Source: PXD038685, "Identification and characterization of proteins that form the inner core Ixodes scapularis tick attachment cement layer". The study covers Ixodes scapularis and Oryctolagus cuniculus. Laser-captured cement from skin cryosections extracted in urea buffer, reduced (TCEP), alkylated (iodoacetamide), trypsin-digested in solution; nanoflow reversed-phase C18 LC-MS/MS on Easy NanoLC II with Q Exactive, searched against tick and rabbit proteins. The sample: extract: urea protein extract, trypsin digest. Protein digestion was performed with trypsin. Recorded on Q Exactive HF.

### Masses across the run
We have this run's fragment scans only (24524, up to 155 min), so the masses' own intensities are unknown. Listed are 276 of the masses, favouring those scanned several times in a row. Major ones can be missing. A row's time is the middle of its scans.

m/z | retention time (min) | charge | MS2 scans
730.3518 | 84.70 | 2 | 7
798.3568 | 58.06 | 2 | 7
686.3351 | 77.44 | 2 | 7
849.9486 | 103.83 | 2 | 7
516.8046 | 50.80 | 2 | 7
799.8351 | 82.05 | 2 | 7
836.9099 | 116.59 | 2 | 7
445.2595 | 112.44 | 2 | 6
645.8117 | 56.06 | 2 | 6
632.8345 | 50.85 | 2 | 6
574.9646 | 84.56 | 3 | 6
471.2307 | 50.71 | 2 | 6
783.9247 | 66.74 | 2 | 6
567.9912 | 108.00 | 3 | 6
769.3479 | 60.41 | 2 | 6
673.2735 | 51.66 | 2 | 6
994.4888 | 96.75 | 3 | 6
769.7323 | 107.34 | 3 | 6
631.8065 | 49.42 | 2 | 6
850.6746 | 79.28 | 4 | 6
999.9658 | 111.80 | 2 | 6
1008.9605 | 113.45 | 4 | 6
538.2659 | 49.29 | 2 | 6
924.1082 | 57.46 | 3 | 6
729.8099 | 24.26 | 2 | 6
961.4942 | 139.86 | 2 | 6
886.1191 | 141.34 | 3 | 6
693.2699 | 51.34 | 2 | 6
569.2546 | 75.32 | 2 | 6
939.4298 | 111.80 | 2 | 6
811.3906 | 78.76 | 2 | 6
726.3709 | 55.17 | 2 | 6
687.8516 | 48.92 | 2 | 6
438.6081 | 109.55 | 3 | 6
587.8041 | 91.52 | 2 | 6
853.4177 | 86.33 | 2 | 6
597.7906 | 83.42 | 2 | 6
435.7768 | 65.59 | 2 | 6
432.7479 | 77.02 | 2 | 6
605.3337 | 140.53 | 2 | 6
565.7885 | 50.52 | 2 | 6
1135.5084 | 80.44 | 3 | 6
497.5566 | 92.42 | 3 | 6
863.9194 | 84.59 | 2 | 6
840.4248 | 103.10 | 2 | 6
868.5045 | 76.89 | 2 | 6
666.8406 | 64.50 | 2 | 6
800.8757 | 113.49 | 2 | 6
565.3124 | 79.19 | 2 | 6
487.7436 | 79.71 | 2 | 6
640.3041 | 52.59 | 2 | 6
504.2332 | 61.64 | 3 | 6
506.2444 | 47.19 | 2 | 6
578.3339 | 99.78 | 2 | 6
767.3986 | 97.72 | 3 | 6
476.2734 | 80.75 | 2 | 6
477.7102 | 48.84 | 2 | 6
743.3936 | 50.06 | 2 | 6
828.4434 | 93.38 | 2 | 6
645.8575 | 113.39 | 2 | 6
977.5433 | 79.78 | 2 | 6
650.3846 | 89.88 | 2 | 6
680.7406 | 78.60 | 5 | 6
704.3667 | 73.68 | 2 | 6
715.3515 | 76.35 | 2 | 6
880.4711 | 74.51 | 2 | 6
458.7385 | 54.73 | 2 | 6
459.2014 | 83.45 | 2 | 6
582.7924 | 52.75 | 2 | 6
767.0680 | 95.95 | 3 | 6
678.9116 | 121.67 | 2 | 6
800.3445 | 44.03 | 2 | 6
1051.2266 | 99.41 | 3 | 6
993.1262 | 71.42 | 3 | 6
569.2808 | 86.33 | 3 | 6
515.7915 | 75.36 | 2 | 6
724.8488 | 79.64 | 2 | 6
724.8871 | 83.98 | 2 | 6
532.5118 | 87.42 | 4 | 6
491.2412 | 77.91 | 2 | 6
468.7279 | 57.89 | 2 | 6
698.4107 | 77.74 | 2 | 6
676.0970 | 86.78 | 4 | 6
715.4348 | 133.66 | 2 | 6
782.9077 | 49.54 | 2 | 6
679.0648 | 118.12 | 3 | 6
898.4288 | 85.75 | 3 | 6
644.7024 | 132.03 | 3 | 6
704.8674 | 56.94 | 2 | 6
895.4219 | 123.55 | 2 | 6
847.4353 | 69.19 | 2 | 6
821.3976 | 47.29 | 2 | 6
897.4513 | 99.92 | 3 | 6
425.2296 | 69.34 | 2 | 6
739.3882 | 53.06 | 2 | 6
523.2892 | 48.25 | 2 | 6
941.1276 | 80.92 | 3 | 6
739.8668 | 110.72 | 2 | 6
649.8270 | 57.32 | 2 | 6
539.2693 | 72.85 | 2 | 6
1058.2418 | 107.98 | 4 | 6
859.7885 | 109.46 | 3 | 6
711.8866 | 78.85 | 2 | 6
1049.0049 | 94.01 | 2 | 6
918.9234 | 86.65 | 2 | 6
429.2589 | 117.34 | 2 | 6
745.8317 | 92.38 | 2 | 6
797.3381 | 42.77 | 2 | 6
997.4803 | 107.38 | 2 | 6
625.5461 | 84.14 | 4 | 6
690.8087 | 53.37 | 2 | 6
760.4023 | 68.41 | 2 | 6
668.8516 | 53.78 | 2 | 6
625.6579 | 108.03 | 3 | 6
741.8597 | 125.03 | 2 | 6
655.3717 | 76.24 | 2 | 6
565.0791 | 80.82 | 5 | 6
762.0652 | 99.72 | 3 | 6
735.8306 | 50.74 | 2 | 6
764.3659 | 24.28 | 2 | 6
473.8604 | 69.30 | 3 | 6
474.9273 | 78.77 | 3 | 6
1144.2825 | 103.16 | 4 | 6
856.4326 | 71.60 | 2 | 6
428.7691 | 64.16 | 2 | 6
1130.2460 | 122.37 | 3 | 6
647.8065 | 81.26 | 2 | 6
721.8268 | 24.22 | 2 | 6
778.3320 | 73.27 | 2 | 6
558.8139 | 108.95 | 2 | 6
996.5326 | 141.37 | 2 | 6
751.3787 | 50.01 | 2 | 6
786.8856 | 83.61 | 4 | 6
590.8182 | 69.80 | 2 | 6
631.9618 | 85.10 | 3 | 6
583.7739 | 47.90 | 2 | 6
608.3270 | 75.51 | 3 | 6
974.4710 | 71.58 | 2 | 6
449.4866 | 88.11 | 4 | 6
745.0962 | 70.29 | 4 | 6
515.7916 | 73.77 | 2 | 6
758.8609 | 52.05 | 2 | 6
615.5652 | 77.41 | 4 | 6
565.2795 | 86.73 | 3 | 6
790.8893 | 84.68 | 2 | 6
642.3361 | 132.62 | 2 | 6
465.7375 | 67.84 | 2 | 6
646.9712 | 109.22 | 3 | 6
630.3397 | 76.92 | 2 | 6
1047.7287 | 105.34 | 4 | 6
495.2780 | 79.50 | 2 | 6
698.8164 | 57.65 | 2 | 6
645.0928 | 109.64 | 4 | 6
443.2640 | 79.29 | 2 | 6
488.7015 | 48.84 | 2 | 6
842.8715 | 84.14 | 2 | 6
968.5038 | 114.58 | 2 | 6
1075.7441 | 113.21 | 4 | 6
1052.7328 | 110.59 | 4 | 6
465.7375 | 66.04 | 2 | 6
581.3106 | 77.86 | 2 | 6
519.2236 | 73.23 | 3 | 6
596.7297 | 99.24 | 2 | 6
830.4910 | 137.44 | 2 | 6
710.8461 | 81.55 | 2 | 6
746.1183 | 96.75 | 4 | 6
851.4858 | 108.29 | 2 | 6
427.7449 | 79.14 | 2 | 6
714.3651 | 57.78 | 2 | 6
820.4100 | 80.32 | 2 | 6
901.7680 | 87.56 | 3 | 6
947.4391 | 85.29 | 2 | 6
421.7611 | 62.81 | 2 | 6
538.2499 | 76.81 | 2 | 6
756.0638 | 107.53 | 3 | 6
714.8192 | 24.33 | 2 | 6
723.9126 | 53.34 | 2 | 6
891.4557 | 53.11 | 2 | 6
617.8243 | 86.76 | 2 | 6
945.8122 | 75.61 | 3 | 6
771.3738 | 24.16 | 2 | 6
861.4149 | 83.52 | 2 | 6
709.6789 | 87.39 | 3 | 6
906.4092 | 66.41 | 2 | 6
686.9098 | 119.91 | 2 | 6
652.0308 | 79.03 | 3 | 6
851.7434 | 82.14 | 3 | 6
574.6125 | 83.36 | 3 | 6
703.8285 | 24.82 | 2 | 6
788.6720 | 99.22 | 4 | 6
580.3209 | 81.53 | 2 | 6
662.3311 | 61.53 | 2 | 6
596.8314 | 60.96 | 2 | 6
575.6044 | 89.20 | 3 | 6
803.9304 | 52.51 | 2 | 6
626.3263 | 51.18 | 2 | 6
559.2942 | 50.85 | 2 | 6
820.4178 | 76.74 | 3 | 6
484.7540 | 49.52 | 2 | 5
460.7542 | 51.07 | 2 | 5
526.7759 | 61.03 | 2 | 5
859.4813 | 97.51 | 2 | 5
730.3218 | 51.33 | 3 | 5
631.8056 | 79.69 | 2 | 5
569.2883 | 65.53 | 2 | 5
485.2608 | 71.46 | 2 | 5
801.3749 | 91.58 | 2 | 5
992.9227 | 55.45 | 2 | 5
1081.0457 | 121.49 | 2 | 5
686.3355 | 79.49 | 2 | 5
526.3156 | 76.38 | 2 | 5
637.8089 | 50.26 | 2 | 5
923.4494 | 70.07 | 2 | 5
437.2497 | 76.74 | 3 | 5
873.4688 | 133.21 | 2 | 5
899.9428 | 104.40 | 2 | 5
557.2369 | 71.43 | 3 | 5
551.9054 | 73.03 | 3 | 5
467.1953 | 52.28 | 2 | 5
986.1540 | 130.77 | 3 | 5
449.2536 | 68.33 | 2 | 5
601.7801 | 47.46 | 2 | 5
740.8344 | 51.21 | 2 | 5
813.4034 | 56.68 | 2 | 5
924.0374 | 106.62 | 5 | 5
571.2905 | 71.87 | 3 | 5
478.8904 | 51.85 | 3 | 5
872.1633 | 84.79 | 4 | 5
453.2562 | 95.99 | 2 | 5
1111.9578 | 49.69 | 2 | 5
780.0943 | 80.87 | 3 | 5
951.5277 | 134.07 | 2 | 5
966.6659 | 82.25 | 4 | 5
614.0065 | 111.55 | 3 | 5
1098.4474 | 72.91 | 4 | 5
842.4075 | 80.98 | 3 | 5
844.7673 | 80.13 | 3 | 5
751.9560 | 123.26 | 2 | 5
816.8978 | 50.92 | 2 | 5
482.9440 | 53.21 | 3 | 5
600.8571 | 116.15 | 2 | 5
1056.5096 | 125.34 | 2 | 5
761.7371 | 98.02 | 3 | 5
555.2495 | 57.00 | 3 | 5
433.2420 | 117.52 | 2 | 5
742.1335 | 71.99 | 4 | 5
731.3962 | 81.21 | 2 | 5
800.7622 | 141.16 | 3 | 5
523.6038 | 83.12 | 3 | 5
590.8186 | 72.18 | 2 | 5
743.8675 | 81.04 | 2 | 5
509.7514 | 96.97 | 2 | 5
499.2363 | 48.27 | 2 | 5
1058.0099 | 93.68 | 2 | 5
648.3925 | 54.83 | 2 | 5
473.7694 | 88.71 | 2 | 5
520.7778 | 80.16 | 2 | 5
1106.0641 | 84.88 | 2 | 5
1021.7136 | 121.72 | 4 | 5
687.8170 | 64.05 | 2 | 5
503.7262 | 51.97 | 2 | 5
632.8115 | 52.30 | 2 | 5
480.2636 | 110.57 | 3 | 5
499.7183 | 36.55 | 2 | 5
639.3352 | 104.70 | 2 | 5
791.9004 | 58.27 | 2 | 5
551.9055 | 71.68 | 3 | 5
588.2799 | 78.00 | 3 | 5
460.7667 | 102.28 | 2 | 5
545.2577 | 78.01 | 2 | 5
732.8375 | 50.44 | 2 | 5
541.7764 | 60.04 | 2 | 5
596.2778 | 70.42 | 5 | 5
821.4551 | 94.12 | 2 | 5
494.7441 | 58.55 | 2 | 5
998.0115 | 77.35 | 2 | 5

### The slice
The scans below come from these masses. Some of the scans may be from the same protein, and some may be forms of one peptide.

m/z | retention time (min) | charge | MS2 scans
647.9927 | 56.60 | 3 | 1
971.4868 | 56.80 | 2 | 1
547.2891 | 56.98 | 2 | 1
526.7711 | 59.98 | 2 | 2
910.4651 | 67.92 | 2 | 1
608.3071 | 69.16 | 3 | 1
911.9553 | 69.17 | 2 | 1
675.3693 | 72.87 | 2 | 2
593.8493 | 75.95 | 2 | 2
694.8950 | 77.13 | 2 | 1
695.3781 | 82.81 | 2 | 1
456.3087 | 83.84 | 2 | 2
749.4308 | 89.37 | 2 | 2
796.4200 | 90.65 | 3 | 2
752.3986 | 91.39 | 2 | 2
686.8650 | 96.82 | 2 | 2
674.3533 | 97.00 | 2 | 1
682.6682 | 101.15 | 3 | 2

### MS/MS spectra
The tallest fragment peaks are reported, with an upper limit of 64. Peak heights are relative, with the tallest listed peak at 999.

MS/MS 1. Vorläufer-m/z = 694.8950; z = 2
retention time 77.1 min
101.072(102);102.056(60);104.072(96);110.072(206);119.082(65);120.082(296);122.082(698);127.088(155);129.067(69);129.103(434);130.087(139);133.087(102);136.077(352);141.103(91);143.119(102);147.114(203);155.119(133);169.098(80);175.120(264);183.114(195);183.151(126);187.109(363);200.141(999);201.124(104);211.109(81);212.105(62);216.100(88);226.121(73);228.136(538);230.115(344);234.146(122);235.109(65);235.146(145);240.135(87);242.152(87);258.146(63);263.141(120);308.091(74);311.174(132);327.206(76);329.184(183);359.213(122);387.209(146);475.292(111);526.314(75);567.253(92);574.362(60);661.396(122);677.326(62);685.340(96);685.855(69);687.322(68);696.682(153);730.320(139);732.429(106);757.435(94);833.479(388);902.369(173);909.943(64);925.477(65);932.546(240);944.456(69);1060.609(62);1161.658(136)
Sequences that fit:
1) NITQVTASVGALSK [99%]
Assigned peaks: 101.072 is immonium Q; 129.103 is y1-18; 130.087 is y1-17; 147.114 is y1; 200.141 is a2; 211.109 is b2-17; 228.136 is b2; 234.146 is y2; 240.135 is int(ASV-18); 242.152 is int(GAL); 258.146 is int(ASV); 311.174 is b3-18; 329.184 is b3; 475.292 is y5; 574.362 is y6; 661.396 is y7; 732.429 is y8; 833.479 is y9; 932.546 is y10; 1060.609 is y11; 1161.658 is y12

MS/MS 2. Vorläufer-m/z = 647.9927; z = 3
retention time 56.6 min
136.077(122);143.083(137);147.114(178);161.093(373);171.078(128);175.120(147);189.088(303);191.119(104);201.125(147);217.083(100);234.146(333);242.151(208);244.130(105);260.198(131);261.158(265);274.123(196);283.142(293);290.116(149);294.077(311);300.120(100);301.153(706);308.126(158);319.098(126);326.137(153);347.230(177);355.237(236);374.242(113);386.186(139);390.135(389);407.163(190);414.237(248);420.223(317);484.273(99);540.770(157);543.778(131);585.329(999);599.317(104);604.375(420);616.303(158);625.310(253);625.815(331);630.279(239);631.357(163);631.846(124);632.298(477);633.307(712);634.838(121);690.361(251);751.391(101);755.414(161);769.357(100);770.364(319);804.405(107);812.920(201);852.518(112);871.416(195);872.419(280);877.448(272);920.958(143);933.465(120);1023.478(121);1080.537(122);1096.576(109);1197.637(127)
Sequences that fit:
1) TSEDLQATEDKVNHLNK [99%]
Assigned peaks: 147.114 is y1; 161.093 is a2; 171.078 is b2-18; 189.088 is b2; 244.130 is y2-17; 261.158 is y2; 283.142 is int(QAT-18); 300.120 is b3-18; 301.153 is int(QAT); 374.242 is y3; 414.237 is int(LQAT); 484.273 is y8^2; 599.317 is y10^2; 634.838 is y11^2; 690.361 is y12-17^2; 755.414 is y13^2; 804.405 is y14-17^2; 812.920 is y14^2; 852.518 is y7; 877.448 is y15^2; 920.958 is y16^2; 1096.576 is y9; 1197.637 is y10

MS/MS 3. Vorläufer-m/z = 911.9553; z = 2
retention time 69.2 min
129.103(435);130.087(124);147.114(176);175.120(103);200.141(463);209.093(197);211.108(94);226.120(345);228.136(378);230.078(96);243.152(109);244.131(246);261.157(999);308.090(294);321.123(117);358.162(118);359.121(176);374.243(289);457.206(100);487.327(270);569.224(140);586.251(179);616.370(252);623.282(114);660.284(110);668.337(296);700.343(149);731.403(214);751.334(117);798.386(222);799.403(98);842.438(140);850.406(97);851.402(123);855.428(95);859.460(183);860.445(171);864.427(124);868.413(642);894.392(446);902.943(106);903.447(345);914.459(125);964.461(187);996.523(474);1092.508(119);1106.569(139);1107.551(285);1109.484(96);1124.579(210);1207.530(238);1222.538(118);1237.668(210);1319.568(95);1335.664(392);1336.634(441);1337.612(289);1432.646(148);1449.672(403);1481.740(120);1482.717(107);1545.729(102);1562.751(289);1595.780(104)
Sequences that fit:
1) NLNDEIQHQDELINK [99%]
Assigned peaks: 129.103 is y1-18; 130.087 is y1-17; 147.114 is y1; 200.141 is a2; 211.108 is b2-17; 228.136 is b2; 230.078 is int(ND); 244.131 is y2-17; 261.157 is y2; 358.162 is int(DEI); 359.121 is int(NDE); 374.243 is y3; 457.206 is b4; 487.327 is y4; 569.224 is b5-17; 586.251 is b5; 616.370 is y5; 660.284 is b11-17^2; 731.403 is y6; 798.386 is y13^2; 842.438 is y7-17; 859.460 is y7; 902.943 is prec-18^2; 903.447 is prec-17^2; 964.461 is b8; 996.523 is y8; 1092.508 is b9; 1106.569 is y9-18; 1107.551 is y9-17; 1124.579 is y9; 1207.530 is b10; 1237.668 is y10; 1319.568 is b11-17; 1432.646 is b12-17; 1449.672 is b12; 1481.740 is y12; 1545.729 is b13-17; 1562.751 is b13; 1595.780 is y13

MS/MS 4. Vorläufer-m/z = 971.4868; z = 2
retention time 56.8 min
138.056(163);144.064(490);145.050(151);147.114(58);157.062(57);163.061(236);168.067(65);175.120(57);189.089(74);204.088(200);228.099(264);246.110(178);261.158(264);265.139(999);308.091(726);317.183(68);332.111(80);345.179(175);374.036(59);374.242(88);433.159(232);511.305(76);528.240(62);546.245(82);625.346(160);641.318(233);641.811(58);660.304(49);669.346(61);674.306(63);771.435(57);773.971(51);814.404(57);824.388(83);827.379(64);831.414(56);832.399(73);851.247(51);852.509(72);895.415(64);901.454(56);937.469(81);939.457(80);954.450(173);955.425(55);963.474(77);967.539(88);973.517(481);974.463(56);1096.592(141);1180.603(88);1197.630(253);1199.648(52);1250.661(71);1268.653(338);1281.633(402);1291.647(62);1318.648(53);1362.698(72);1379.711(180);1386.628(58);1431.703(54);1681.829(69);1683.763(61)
Same neutral mass as scan 2, in a different charge state and at about the same time. The peaks in common include scan 2's b2, y1, y2, y3, y7, y9 and y10.
Sequences that fit:
1) TSEDLQATEDKVNHLNK [99%]
Assigned peaks: 147.114 is y1; 189.089 is b2; 261.158 is y2; 332.111 is int(SED); 374.242 is y3; 433.159 is b4; 511.305 is y4; 528.240 is b5-18; 546.245 is b5; 625.346 is y5; 674.306 is b6; 832.399 is b15-18^2; 852.509 is y7; 967.539 is y8; 1096.592 is y9; 1180.603 is y10-17; 1197.630 is y10; 1250.661 is y11-18; 1268.653 is y11; 1379.711 is y12-17; 1681.829 is b15

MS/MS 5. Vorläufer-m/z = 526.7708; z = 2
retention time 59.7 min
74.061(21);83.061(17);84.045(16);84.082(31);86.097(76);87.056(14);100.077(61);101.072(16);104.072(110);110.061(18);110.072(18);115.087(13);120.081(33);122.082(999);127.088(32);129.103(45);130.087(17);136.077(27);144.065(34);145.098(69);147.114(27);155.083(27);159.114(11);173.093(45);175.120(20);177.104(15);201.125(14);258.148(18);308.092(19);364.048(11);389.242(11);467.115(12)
Sequences that fit:
1) ATDQTFLEK [90%]
Assigned peaks: 74.061 is immonium T; 84.045 is immonium E-18; 84.082 is immonium K-17; 86.097 is immonium L/I; 101.072 is immonium Q; 120.081 is immonium F; 129.103 is y1-18; 130.087 is y1-17; 145.098 is a2; 147.114 is y1; 155.083 is b2-18; 173.093 is b2; 258.148 is y2-18; 389.242 is y3

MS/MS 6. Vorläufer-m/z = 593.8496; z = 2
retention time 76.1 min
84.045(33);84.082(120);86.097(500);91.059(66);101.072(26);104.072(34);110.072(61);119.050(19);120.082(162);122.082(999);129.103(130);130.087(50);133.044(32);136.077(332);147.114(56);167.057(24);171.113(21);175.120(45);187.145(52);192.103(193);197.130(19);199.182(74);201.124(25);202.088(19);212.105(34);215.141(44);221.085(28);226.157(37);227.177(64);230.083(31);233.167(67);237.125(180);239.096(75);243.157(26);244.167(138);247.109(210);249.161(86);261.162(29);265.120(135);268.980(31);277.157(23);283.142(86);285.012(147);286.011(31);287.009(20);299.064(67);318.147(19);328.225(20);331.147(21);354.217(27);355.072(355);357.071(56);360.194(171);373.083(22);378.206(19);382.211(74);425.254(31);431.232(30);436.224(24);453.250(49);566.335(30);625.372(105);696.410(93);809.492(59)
Sequences that fit:
1) YTILAPNAVPK [99%]
Assigned peaks: 84.082 is immonium K-17; 86.097 is immonium L/I; 129.103 is y1-18; 130.087 is y1-17; 136.077 is immonium Y; 147.114 is y1; 226.157 is y2-18; 237.125 is a2; 244.167 is y2; 247.109 is b2-18; 265.120 is b2; 283.142 is int(APN); 328.225 is int(TIL); 360.194 is b3-18; 378.206 is b3; 382.211 is int(PNAV); 625.372 is y6; 696.410 is y7; 809.492 is y8

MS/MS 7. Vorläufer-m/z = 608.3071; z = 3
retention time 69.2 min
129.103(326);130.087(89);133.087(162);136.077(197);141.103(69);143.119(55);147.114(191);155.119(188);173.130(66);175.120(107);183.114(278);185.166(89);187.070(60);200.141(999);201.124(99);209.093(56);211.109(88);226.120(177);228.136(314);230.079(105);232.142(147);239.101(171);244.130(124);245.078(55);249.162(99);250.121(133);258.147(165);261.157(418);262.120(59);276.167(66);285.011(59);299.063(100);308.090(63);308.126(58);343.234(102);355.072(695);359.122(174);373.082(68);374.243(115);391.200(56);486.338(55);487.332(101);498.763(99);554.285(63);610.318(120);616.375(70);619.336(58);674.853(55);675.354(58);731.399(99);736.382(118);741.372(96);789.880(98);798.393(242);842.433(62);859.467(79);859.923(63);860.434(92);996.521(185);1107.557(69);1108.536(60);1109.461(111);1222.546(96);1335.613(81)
Same neutral mass as scan 3, at another charge and at about the same time. The peaks in common include scan 3's y2, y3, y4, y5, y6, y7, y8 and y13^2.
Sequences that fit:
1) NLNDEIQHQDELINK [99%]
Assigned peaks: 129.103 is y1-18; 130.087 is y1-17; 147.114 is y1; 200.141 is a2; 211.109 is b2-17; 228.136 is b2; 230.079 is int(ND); 244.130 is y2-17; 245.078 is int(DE); 261.157 is y2; 359.122 is int(NDE); 374.243 is y3; 487.332 is y4; 498.763 is y8^2; 554.285 is y9-17^2; 616.375 is y5; 619.336 is y10^2; 674.853 is y11-18^2; 675.354 is y11-18^2 13C; 731.399 is y6; 741.372 is y12^2; 789.880 is y13-17^2; 798.393 is y13^2; 842.433 is y7-17; 859.467 is y7; 996.521 is y8; 1107.557 is y9-17

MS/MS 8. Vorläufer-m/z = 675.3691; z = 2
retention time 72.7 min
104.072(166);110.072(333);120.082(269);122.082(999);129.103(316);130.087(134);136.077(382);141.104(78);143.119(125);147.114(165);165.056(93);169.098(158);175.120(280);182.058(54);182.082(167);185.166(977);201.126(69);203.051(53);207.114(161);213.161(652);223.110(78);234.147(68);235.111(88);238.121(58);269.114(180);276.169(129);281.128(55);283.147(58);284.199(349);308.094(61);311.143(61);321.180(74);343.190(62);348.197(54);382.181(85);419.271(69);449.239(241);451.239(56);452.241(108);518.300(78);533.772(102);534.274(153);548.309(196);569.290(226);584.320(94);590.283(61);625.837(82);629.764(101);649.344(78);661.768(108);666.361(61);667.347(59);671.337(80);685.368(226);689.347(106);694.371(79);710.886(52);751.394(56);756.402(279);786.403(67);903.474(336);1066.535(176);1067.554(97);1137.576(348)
Sequences that fit:
1) VIAYFAHVGASSK [99%]
Assigned peaks: 110.072 is immonium H; 120.082 is immonium F; 129.103 is y1-18; 130.087 is y1-17; 136.077 is immonium Y; 147.114 is y1; 185.166 is a2; 207.114 is int(AY-28); 213.161 is b2; 234.147 is y2; 235.111 is int(AY); 283.147 is int(YF-28); 284.199 is b3; 311.143 is int(YF); 321.180 is y3; 343.190 is y7^2; 348.197 is int(IAY); 382.181 is int(AYF); 449.239 is y5; 452.241 is y9^2; 533.772 is y10^2; 548.309 is y6; 569.290 is y11^2; 625.837 is y12^2; 666.361 is prec-18^2; 685.368 is y7; 756.402 is y8; 903.474 is y9; 1066.535 is y10; 1137.576 is y11

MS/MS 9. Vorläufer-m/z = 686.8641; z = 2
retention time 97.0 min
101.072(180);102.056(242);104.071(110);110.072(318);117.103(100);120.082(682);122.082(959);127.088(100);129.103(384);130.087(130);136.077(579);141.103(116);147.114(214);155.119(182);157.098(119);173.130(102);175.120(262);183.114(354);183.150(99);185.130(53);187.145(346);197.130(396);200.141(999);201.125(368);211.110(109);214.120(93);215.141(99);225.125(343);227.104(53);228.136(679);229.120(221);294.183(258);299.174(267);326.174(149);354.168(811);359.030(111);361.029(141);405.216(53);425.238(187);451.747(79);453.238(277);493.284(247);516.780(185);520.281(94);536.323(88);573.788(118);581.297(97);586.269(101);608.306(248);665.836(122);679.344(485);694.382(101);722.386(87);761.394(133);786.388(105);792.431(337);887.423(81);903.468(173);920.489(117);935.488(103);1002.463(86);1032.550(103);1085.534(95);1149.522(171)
Sequences that fit:
1) [-17.0265]-QLEVQLADAQFK [99%]
Assigned peaks: 101.072 is immonium Q; 102.056 is immonium E; 120.082 is immonium F; 129.103 is y1-18; 130.087 is y1-17; 147.114 is y1; 197.130 is a2; 225.125 is b2; 294.183 is y2; 326.174 is a3; 354.168 is b3; 405.216 is y3-17; 451.747 is y8-18^2; 453.238 is b4; 493.284 is y4; 581.297 is b5; 608.306 is y5; 679.344 is y6; 694.382 is b6; 792.431 is y7; 903.468 is y8-17; 920.489 is y8

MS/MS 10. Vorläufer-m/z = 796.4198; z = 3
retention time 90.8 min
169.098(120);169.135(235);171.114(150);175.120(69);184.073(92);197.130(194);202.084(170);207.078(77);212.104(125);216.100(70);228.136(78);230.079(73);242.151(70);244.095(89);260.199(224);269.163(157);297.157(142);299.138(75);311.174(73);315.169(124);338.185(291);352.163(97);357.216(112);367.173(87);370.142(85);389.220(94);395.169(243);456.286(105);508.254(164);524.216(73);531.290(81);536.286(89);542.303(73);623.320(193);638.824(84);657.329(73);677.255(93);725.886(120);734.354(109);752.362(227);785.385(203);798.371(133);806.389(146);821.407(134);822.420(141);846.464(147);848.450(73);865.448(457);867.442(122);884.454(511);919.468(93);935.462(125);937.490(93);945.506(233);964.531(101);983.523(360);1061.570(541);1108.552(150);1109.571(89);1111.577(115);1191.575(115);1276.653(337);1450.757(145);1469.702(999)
Sequences that fit:
1) KGNLEDQVVQTNPVLESFGNAK [99%]
Assigned peaks: 169.098 is b2-17; 311.174 is int(NPV); 315.169 is y3-17; 389.220 is y4; 531.290 is y10^2; 536.286 is y5; 542.303 is b5; 623.320 is y6; 657.329 is b6; 734.354 is y7-18; 752.362 is y7; 785.385 is b7; 865.448 is y8; 884.454 is b8; 983.523 is b9; 1061.570 is y10; 1111.577 is b10; 1276.653 is y12

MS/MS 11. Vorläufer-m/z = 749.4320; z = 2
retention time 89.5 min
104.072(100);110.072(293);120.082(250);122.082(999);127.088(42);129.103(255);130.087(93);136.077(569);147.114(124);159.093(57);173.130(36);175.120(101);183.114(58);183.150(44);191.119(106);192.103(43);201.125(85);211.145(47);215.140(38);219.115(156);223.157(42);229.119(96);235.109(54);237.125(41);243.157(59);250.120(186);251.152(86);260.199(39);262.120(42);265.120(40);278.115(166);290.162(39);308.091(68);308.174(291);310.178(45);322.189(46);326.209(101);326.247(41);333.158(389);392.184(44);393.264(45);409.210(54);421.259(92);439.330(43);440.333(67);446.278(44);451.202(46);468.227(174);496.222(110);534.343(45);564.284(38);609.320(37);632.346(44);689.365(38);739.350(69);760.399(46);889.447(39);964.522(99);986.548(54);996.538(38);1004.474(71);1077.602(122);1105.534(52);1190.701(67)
Sequences that fit:
1) VAHLLGLNAADLYK [90%]
Assigned peaks: 110.072 is immonium H; 129.103 is y1-18; 130.087 is y1-17; 136.077 is immonium Y; 147.114 is y1; 290.162 is b3-18; 308.174 is b3; 310.178 is y2; 322.189 is int(AHL); 392.184 is int(DLY); 393.264 is a4; 421.259 is b4; 534.343 is b5; 964.522 is y9; 1077.602 is y10

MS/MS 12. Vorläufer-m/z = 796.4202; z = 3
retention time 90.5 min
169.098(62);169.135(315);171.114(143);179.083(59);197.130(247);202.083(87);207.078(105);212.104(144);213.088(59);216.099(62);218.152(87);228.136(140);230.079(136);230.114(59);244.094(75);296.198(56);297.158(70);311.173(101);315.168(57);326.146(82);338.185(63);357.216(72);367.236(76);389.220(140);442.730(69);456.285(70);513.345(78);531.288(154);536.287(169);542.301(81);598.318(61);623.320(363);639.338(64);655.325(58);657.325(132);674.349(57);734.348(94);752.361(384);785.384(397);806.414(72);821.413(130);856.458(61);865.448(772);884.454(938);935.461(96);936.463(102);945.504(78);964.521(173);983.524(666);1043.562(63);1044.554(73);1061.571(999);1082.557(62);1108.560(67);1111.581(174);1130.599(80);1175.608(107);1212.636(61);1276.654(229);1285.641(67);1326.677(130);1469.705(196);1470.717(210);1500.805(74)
Same precursor as scan 10 and at about the same time. Shared peaks include that scan's y4, y5, y6, y7, y8, y10, y10^2 and y12.
Sequences that fit:
1) KGNLEDQVVQTNPVLESFGNAK [99%]
Assigned peaks: 169.098 is b2-17; 169.135 is int(PV-28); 197.130 is int(PV); 212.104 is int(NP); 216.099 is int(TN); 218.152 is y2; 228.136 is int(NL); 230.114 is int(QT); 244.094 is int(DQ); 311.173 is int(NPV); 315.168 is y3-17; 389.220 is y4; 442.730 is b8^2; 531.288 is y10^2; 536.287 is y5; 542.301 is b5; 623.320 is y6; 655.325 is b12-17^2; 657.325 is b6; 734.348 is y7-18; 752.361 is y7; 785.384 is b7; 856.458 is a8; 865.448 is y8; 884.454 is b8; 964.521 is y9; 983.524 is b9; 1043.562 is y10-18; 1044.554 is y19^2; 1061.571 is y10; 1111.581 is b10; 1175.608 is y11; 1212.636 is b11; 1276.654 is y12; 1326.677 is b12

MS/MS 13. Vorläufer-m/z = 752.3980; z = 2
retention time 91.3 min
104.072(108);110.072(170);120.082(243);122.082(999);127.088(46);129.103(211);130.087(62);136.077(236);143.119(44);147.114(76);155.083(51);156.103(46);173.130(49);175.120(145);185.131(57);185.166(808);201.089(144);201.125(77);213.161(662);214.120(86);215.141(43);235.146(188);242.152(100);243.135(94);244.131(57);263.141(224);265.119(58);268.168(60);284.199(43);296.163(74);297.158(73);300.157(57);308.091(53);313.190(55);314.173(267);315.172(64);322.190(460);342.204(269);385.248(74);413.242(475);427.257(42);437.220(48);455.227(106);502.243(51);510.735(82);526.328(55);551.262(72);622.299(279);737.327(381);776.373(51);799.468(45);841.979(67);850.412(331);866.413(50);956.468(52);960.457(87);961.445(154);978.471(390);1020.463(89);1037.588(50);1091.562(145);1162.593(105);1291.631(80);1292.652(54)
Sequences that fit:
1) VIEAIQLDANDFR [99%]
Assigned peaks: 120.082 is immonium F; 175.120 is y1; 185.131 is int(AI); 185.166 is a2; 201.089 is int(EA); 213.161 is b2; 215.141 is int(IE-28); 242.152 is int(IQ); 243.135 is int(IE); 296.163 is int(IEA-18); 300.157 is int(LDA); 313.190 is int(AIQ); 314.173 is int(IEA); 322.190 is y2; 342.204 is b3; 385.248 is a4; 413.242 is b4; 427.257 is int(IEAI); 437.220 is y3; 526.328 is b5; 551.262 is y4; 622.299 is y5; 737.327 is y6; 850.412 is y7; 960.457 is y8-18; 961.445 is y8-17; 978.471 is y8; 1091.562 is y9; 1162.593 is y10; 1291.631 is y11

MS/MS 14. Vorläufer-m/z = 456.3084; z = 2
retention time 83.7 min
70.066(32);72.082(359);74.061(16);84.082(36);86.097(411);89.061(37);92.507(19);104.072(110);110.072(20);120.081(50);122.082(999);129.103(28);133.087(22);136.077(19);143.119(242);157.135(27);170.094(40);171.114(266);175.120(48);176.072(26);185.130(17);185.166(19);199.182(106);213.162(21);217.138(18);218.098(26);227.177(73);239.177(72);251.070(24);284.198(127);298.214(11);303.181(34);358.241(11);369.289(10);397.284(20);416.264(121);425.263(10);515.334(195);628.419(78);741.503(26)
Sequences that fit:
1) VALLVIQR [95%]
2) GLILVLGAR [5%]
Different peptides fit this precursor.
Assigned peaks for the first candidate: 72.082 is immonium V; 86.097 is immonium L/I; 143.119 is a2; 157.135 is int(AL-28); 171.114 is b2; 175.120 is y1; 185.130 is int(AL); 185.166 is int(LV-28); 199.182 is int(LL-28); 213.162 is int(LV); 227.177 is int(LL); 284.198 is b3; 298.214 is int(ALL); 303.181 is y2; 369.289 is a4; 397.284 is b4; 416.264 is y3; 515.334 is y4; 628.419 is y5; 741.503 is y6

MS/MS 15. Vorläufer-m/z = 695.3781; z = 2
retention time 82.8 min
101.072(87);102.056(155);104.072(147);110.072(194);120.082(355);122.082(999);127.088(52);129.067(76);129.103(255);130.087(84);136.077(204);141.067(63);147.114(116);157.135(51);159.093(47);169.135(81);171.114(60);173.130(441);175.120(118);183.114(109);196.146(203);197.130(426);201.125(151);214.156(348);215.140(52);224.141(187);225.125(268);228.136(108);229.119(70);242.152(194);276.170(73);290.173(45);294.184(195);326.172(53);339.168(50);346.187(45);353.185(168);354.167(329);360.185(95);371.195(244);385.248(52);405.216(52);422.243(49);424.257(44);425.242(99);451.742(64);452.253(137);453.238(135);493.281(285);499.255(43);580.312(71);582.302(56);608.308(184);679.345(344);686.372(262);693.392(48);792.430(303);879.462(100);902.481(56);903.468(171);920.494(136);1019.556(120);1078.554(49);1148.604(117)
Against scan 9, this peptide measures about 17.03 Da heavier. The peaks in common include that scan's y1, y2, y4, y5, y6, y7 and y8. Moved by the same mass: that scan's b2 to 242.152, b3 to 371.195.
Sequences that fit:
1) QLEVQLADAQFK [99%]
Assigned peaks: 101.072 is a1; 102.056 is immonium E; 120.082 is immonium F; 129.103 is y1-18; 130.087 is y1-17; 147.114 is y1; 201.125 is int(EV-28); 214.156 is a2; 224.141 is b2-18; 225.125 is b2-17; 228.136 is int(VQ); 229.119 is int(EV); 242.152 is b2; 276.170 is y2-18; 294.184 is y2; 353.185 is b3-18; 354.167 is b3-17; 371.195 is b3; 405.216 is y3-17; 422.243 is y3; 451.742 is y8-18^2; 452.253 is b4-18; 453.238 is b4-17; 493.281 is y4; 580.312 is b5-18; 608.308 is y5; 679.345 is y6; 686.372 is prec-18^2; 693.392 is b6-18; 792.430 is y7; 879.462 is b8-18; 902.481 is y8-18; 903.468 is y8-17; 920.494 is y8; 1019.556 is y9; 1078.554 is b10-18; 1148.604 is y10

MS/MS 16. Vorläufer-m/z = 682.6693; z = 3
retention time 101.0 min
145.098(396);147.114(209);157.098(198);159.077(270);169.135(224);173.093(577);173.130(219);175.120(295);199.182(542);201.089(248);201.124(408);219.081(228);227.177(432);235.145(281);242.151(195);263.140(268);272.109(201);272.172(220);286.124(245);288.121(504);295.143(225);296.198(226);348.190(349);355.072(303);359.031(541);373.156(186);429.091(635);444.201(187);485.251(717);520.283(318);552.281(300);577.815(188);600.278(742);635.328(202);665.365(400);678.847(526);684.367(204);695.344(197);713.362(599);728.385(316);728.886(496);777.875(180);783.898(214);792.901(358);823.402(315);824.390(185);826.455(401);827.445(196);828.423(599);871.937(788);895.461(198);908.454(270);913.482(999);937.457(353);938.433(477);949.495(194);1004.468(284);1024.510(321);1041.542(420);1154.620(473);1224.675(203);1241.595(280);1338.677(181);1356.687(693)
Sequences that fit:
1) ATMSAEVSDLQSLLDHSNK [99%]
Assigned peaks: 145.098 is a2; 147.114 is y1; 159.077 is int(SA); 173.093 is b2; 173.130 is int(SL-28); 199.182 is int(LL-28); 201.089 is int(AE); 201.124 is int(SL); 219.081 is int(MS); 227.177 is int(LL); 242.151 is int(LQ); 286.124 is b3-18; 288.121 is int(SAE); 348.190 is y3; 373.156 is b4-18; 444.201 is b5-18; 485.251 is y4; 577.815 is y10^2; 600.278 is y5; 635.328 is y11^2; 678.847 is y12^2; 695.344 is y6-18; 713.362 is y6; 728.385 is y13^2; 728.886 is y13^2 13C; 783.898 is y14-18^2; 792.901 is y14^2; 826.455 is y7; 828.423 is y15^2; 871.937 is y16^2; 895.461 is y8-18; 913.482 is y8; 937.457 is y17^2; 1024.510 is y9-17; 1041.542 is y9; 1154.620 is y10; 1338.677 is y12-18; 1356.687 is y12

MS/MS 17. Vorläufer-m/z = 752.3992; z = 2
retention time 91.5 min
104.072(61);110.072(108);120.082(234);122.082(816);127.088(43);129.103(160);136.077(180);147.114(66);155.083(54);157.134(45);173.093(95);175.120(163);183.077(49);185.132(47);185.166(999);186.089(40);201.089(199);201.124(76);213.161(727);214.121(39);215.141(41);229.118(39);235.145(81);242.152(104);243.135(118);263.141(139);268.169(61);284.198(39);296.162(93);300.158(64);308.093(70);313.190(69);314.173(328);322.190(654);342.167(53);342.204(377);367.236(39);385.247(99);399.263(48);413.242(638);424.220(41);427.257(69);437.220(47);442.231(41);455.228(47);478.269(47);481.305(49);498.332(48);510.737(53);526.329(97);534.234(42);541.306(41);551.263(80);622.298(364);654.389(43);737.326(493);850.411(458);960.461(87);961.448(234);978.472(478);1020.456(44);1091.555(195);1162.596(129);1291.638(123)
The same precursor as scan 13 and at about the same time. The peaks in common include scan 13's y4, y5, y6, y7, y8, y9, y10 and y11.
Sequences that fit:
1) VIEAIQLDANDFR [99%]
Assigned peaks: 120.082 is immonium F; 157.134 is int(AI-28); 173.093 is int(EA-28); 175.120 is y1; 183.077 is int(EA-18); 185.132 is int(AI); 185.166 is a2; 186.089 is int(AN); 201.089 is int(EA); 201.124 is int(LD-28); 213.161 is b2; 215.141 is int(IE-28); 229.118 is int(LD); 242.152 is int(IQ); 243.135 is int(IE); 296.162 is int(IEA-18); 300.158 is int(LDA); 313.190 is int(AIQ); 314.173 is int(IEA); 322.190 is y2; 342.204 is b3; 385.247 is a4; 413.242 is b4; 427.257 is int(IEAI); 437.220 is y3; 442.231 is int(EAIQ); 498.332 is a5; 526.329 is b5; 534.234 is y4-17; 551.263 is y4; 622.298 is y5; 654.389 is b6; 737.326 is y6; 850.411 is y7; 960.461 is y8-18; 961.448 is y8-17; 978.472 is y8; 1091.555 is y9; 1162.596 is y10; 1291.638 is y11

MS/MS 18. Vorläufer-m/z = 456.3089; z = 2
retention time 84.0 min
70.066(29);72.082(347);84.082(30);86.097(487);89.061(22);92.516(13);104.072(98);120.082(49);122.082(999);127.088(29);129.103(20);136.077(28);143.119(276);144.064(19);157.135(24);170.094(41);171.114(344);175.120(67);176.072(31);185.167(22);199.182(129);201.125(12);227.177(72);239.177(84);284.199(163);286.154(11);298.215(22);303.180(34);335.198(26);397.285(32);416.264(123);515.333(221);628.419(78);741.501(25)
Same precursor as scan 14 and at about the same time. Recurring here: scan 14's b3, b4, y1, y2, y3, y4, y5 and y6.
Sequences that fit:
1) VALLVIQR [95%]
Assigned peaks: 72.082 is immonium V; 86.097 is immonium L/I; 143.119 is a2; 171.114 is b2; 175.120 is y1; 199.182 is int(LL-28); 227.177 is int(LL); 284.199 is b3; 286.154 is y2-17; 298.215 is int(ALL); 303.180 is y2; 397.285 is b4; 416.264 is y3; 515.333 is y4; 628.419 is y5; 741.501 is y6

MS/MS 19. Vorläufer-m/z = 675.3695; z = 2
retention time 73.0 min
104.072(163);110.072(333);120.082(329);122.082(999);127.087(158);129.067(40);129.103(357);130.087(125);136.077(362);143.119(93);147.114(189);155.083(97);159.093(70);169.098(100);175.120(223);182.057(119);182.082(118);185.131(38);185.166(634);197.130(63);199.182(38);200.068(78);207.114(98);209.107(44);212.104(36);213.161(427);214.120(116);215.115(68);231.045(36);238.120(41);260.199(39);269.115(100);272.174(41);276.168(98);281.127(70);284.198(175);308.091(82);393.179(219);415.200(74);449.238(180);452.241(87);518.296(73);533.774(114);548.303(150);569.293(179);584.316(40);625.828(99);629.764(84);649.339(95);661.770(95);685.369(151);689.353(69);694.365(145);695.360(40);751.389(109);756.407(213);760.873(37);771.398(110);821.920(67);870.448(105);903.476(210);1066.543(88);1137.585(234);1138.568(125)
Same precursor as scan 8 and at about the same time. Recurring here: that scan's y8, y9, y9^2, y10, y10^2, y11, y11^2 and y12^2.
Sequences that fit:
1) VIAYFAHVGASSK [99%]
Assigned peaks: 110.072 is immonium H; 120.082 is immonium F; 129.067 is int(GA); 129.103 is y1-18; 130.087 is y1-17; 136.077 is immonium Y; 147.114 is y1; 185.131 is int(IA); 185.166 is a2; 209.107 is int(AH); 213.161 is b2; 284.198 is b3; 449.238 is y5; 452.241 is y9^2; 533.774 is y10^2; 548.303 is y6; 569.293 is y11^2; 625.828 is y12^2; 685.369 is y7; 756.407 is y8; 903.476 is y9; 1066.543 is y10; 1137.585 is y11

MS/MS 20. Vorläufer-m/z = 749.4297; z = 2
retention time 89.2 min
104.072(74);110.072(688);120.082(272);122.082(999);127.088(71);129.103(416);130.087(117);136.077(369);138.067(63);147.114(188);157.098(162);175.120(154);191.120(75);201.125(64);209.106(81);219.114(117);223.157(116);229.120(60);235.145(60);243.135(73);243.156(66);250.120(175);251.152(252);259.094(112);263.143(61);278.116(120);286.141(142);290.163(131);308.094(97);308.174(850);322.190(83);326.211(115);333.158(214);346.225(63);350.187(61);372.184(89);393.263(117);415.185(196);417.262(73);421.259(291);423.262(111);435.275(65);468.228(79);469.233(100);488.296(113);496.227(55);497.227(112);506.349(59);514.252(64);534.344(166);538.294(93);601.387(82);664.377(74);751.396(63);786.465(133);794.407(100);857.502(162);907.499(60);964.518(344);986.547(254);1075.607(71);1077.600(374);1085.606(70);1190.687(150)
The same precursor as scan 11 and at about the same time. Shared peaks include that scan's b3, b4, b5, y1, y9 and y10.
Sequences that fit:
1) VAHLLGLNAADLYK [99%]
Assigned peaks: 110.072 is immonium H; 129.103 is y1-18; 130.087 is y1-17; 136.077 is immonium Y; 147.114 is y1; 290.163 is b3-18; 308.174 is b3; 322.190 is int(AHL); 393.263 is a4; 421.259 is b4; 423.262 is y3; 435.275 is int(AHLL); 506.349 is a5; 534.344 is b5; 538.294 is y4; 664.377 is y12^2; 794.407 is y7; 907.499 is y8; 964.518 is y9; 1075.607 is b11; 1077.600 is y10; 1190.687 is y11

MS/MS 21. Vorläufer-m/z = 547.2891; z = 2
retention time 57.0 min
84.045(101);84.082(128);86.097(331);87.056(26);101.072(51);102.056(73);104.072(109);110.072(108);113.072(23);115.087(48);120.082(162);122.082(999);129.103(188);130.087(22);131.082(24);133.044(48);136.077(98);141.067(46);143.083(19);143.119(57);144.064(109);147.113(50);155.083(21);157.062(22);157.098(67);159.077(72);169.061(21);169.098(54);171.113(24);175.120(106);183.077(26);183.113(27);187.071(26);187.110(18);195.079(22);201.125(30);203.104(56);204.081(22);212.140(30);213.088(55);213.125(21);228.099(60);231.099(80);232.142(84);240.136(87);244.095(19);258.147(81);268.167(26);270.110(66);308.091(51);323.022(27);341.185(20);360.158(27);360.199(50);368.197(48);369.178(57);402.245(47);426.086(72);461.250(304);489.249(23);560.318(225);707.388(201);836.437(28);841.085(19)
Sequences that fit:
1) VGTEFVTQGR [99%]
Assigned peaks: 84.045 is immonium E-18; 101.072 is immonium Q; 102.056 is immonium E; 120.082 is immonium F; 129.103 is a2; 157.098 is b2; 175.120 is y1; 232.142 is y2; 240.136 is b3-18; 258.147 is b3; 360.199 is y3; 369.178 is b4-18; 461.250 is y4; 560.318 is y5; 707.388 is y6; 836.437 is y7

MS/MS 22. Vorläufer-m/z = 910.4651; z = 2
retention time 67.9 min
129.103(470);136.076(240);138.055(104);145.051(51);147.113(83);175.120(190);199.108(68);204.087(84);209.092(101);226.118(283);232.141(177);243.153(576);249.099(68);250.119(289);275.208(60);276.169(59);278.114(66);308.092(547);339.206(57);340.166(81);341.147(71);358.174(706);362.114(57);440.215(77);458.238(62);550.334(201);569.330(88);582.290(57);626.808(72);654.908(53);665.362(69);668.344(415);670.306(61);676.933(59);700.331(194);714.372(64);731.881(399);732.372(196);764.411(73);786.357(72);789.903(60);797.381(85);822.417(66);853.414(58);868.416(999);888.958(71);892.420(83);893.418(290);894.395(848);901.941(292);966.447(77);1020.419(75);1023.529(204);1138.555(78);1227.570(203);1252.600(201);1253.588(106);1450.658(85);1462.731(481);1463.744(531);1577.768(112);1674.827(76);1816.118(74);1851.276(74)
Sequences that fit:
1) NKDPLNDC[+57.0215]VVDQFKK [99%]
Assigned peaks: 129.103 is y1-18; 147.113 is y1; 226.118 is b2-17; 275.208 is y2; 340.166 is b3-18; 341.147 is b3-17; 358.174 is b3; 440.215 is int(DPLN); 550.334 is y4; 626.808 is y10^2; 665.362 is y5; 731.881 is y12^2; 797.381 is b7; 901.941 is prec-17^2; 1023.529 is y8; 1138.555 is y9; 1252.600 is y10; 1462.731 is y12; 1463.744 is y12 13C; 1577.768 is y13

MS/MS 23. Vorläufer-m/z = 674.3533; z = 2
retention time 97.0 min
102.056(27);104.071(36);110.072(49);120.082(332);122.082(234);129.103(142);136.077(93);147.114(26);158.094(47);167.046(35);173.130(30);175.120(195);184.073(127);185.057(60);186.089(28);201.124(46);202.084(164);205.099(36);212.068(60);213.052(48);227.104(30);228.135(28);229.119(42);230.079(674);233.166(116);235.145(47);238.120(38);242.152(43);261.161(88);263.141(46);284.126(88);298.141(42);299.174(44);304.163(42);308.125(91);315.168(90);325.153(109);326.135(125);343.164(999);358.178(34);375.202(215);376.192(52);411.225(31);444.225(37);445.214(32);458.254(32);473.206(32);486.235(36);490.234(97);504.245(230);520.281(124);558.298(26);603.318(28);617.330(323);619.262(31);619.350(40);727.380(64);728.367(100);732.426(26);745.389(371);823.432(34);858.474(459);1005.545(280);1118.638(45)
Sequences that fit:
1) NDLFLQLEAER [99%]
Assigned peaks: 102.056 is immonium E; 120.082 is immonium F; 158.094 is y1-17; 175.120 is y1; 201.124 is int(DL-28); 202.084 is a2; 212.068 is b2-18; 213.052 is b2-17; 229.119 is int(DL); 230.079 is b2; 233.166 is int(LF-28); 242.152 is int(LQ); 261.161 is int(LF); 304.163 is y2; 315.168 is a3; 325.153 is b3-18; 326.135 is b3-17; 343.164 is b3; 358.178 is y3-17; 375.202 is y3; 376.192 is int(DLF); 473.206 is b4-17; 486.235 is y4-18; 490.234 is b4; 504.245 is y4; 603.318 is b5; 617.330 is y5; 727.380 is y6-18; 728.367 is y6-17; 745.389 is y6; 858.474 is y7; 1005.545 is y8; 1118.638 is y9

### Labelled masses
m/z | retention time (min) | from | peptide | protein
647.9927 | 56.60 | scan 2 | TSEDLQATEDKVNHLNK | Putative myosin class i heavy chain (A0A4D5S0C3)
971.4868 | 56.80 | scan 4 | TSEDLQATEDKVNHLNK | Putative myosin class i heavy chain (A0A4D5S0C3)
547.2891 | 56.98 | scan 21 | VGTEFVTQGR | Putative myosin class i heavy chain (A0A4D5S0C3)
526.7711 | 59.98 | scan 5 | ATDQTFLEK | Putative myosin class i heavy chain (A0A4D5S0C3)
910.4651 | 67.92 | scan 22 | NKDPLNDC[+57.0215]VVDQFKK | Putative myosin class i heavy chain (A0A4D5S0C3)
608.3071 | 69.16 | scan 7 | NLNDEIQHQDELINK | Putative myosin class i heavy chain (A0A4D5S0C3)
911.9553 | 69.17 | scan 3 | NLNDEIQHQDELINK | Putative myosin class i heavy chain (A0A4D5S0C3)
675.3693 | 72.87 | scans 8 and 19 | VIAYFAHVGASSK | Putative myosin class i heavy chain (A0A4D5S0C3)
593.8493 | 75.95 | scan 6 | YTILAPNAVPK | Putative myosin class i heavy chain (A0A4D5S0C3)
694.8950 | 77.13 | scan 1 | NITQVTASVGALSK | Putative myosin class i heavy chain (A0A4D5S0C3)
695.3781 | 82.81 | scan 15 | QLEVQLADAQFK | Putative myosin class i heavy chain (A0A4D5S0C3)
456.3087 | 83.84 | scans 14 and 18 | VALLVIQR | Putative myosin class i heavy chain (A0A4D5S0C3)
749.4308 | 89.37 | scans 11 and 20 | VAHLLGLNAADLYK | Putative myosin class i heavy chain (A0A4D5S0C3)
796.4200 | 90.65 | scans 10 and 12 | KGNLEDQVVQTNPVLESFGNAK | Putative myosin class i heavy chain (A0A4D5S0C3)
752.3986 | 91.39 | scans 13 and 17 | VIEAIQLDANDFR | Putative myosin class i heavy chain (A0A4D5S0C3)
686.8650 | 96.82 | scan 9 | [-17.0265]-QLEVQLADAQFK | Putative myosin class i heavy chain (A0A4D5S0C3)
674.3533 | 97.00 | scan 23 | NDLFLQLEAER | Putative myosin class i heavy chain (A0A4D5S0C3)
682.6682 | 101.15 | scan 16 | ATMSAEVSDLQSLLDHSNK | Putative myosin class i heavy chain (A0A4D5S0C3)

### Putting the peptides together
- Scans 1, 2, 3, 4, 5, 6, 7, 8, 9, 10, 11, 12, 13, 14, 15, 16, 17, 18, 19, 20, 21, 22 and 23: 15 peptides of Putative myosin class i heavy chain (A0A4D5S0C3). These scans cover residues 185-197, 207-228, 378-391, 400-423, 537-545, 592-606, 718-728, 740-752, 804-811, 880-890, 972-986, 1001-1017, 1217-1235 and 1246-1257 of its 1939 residues.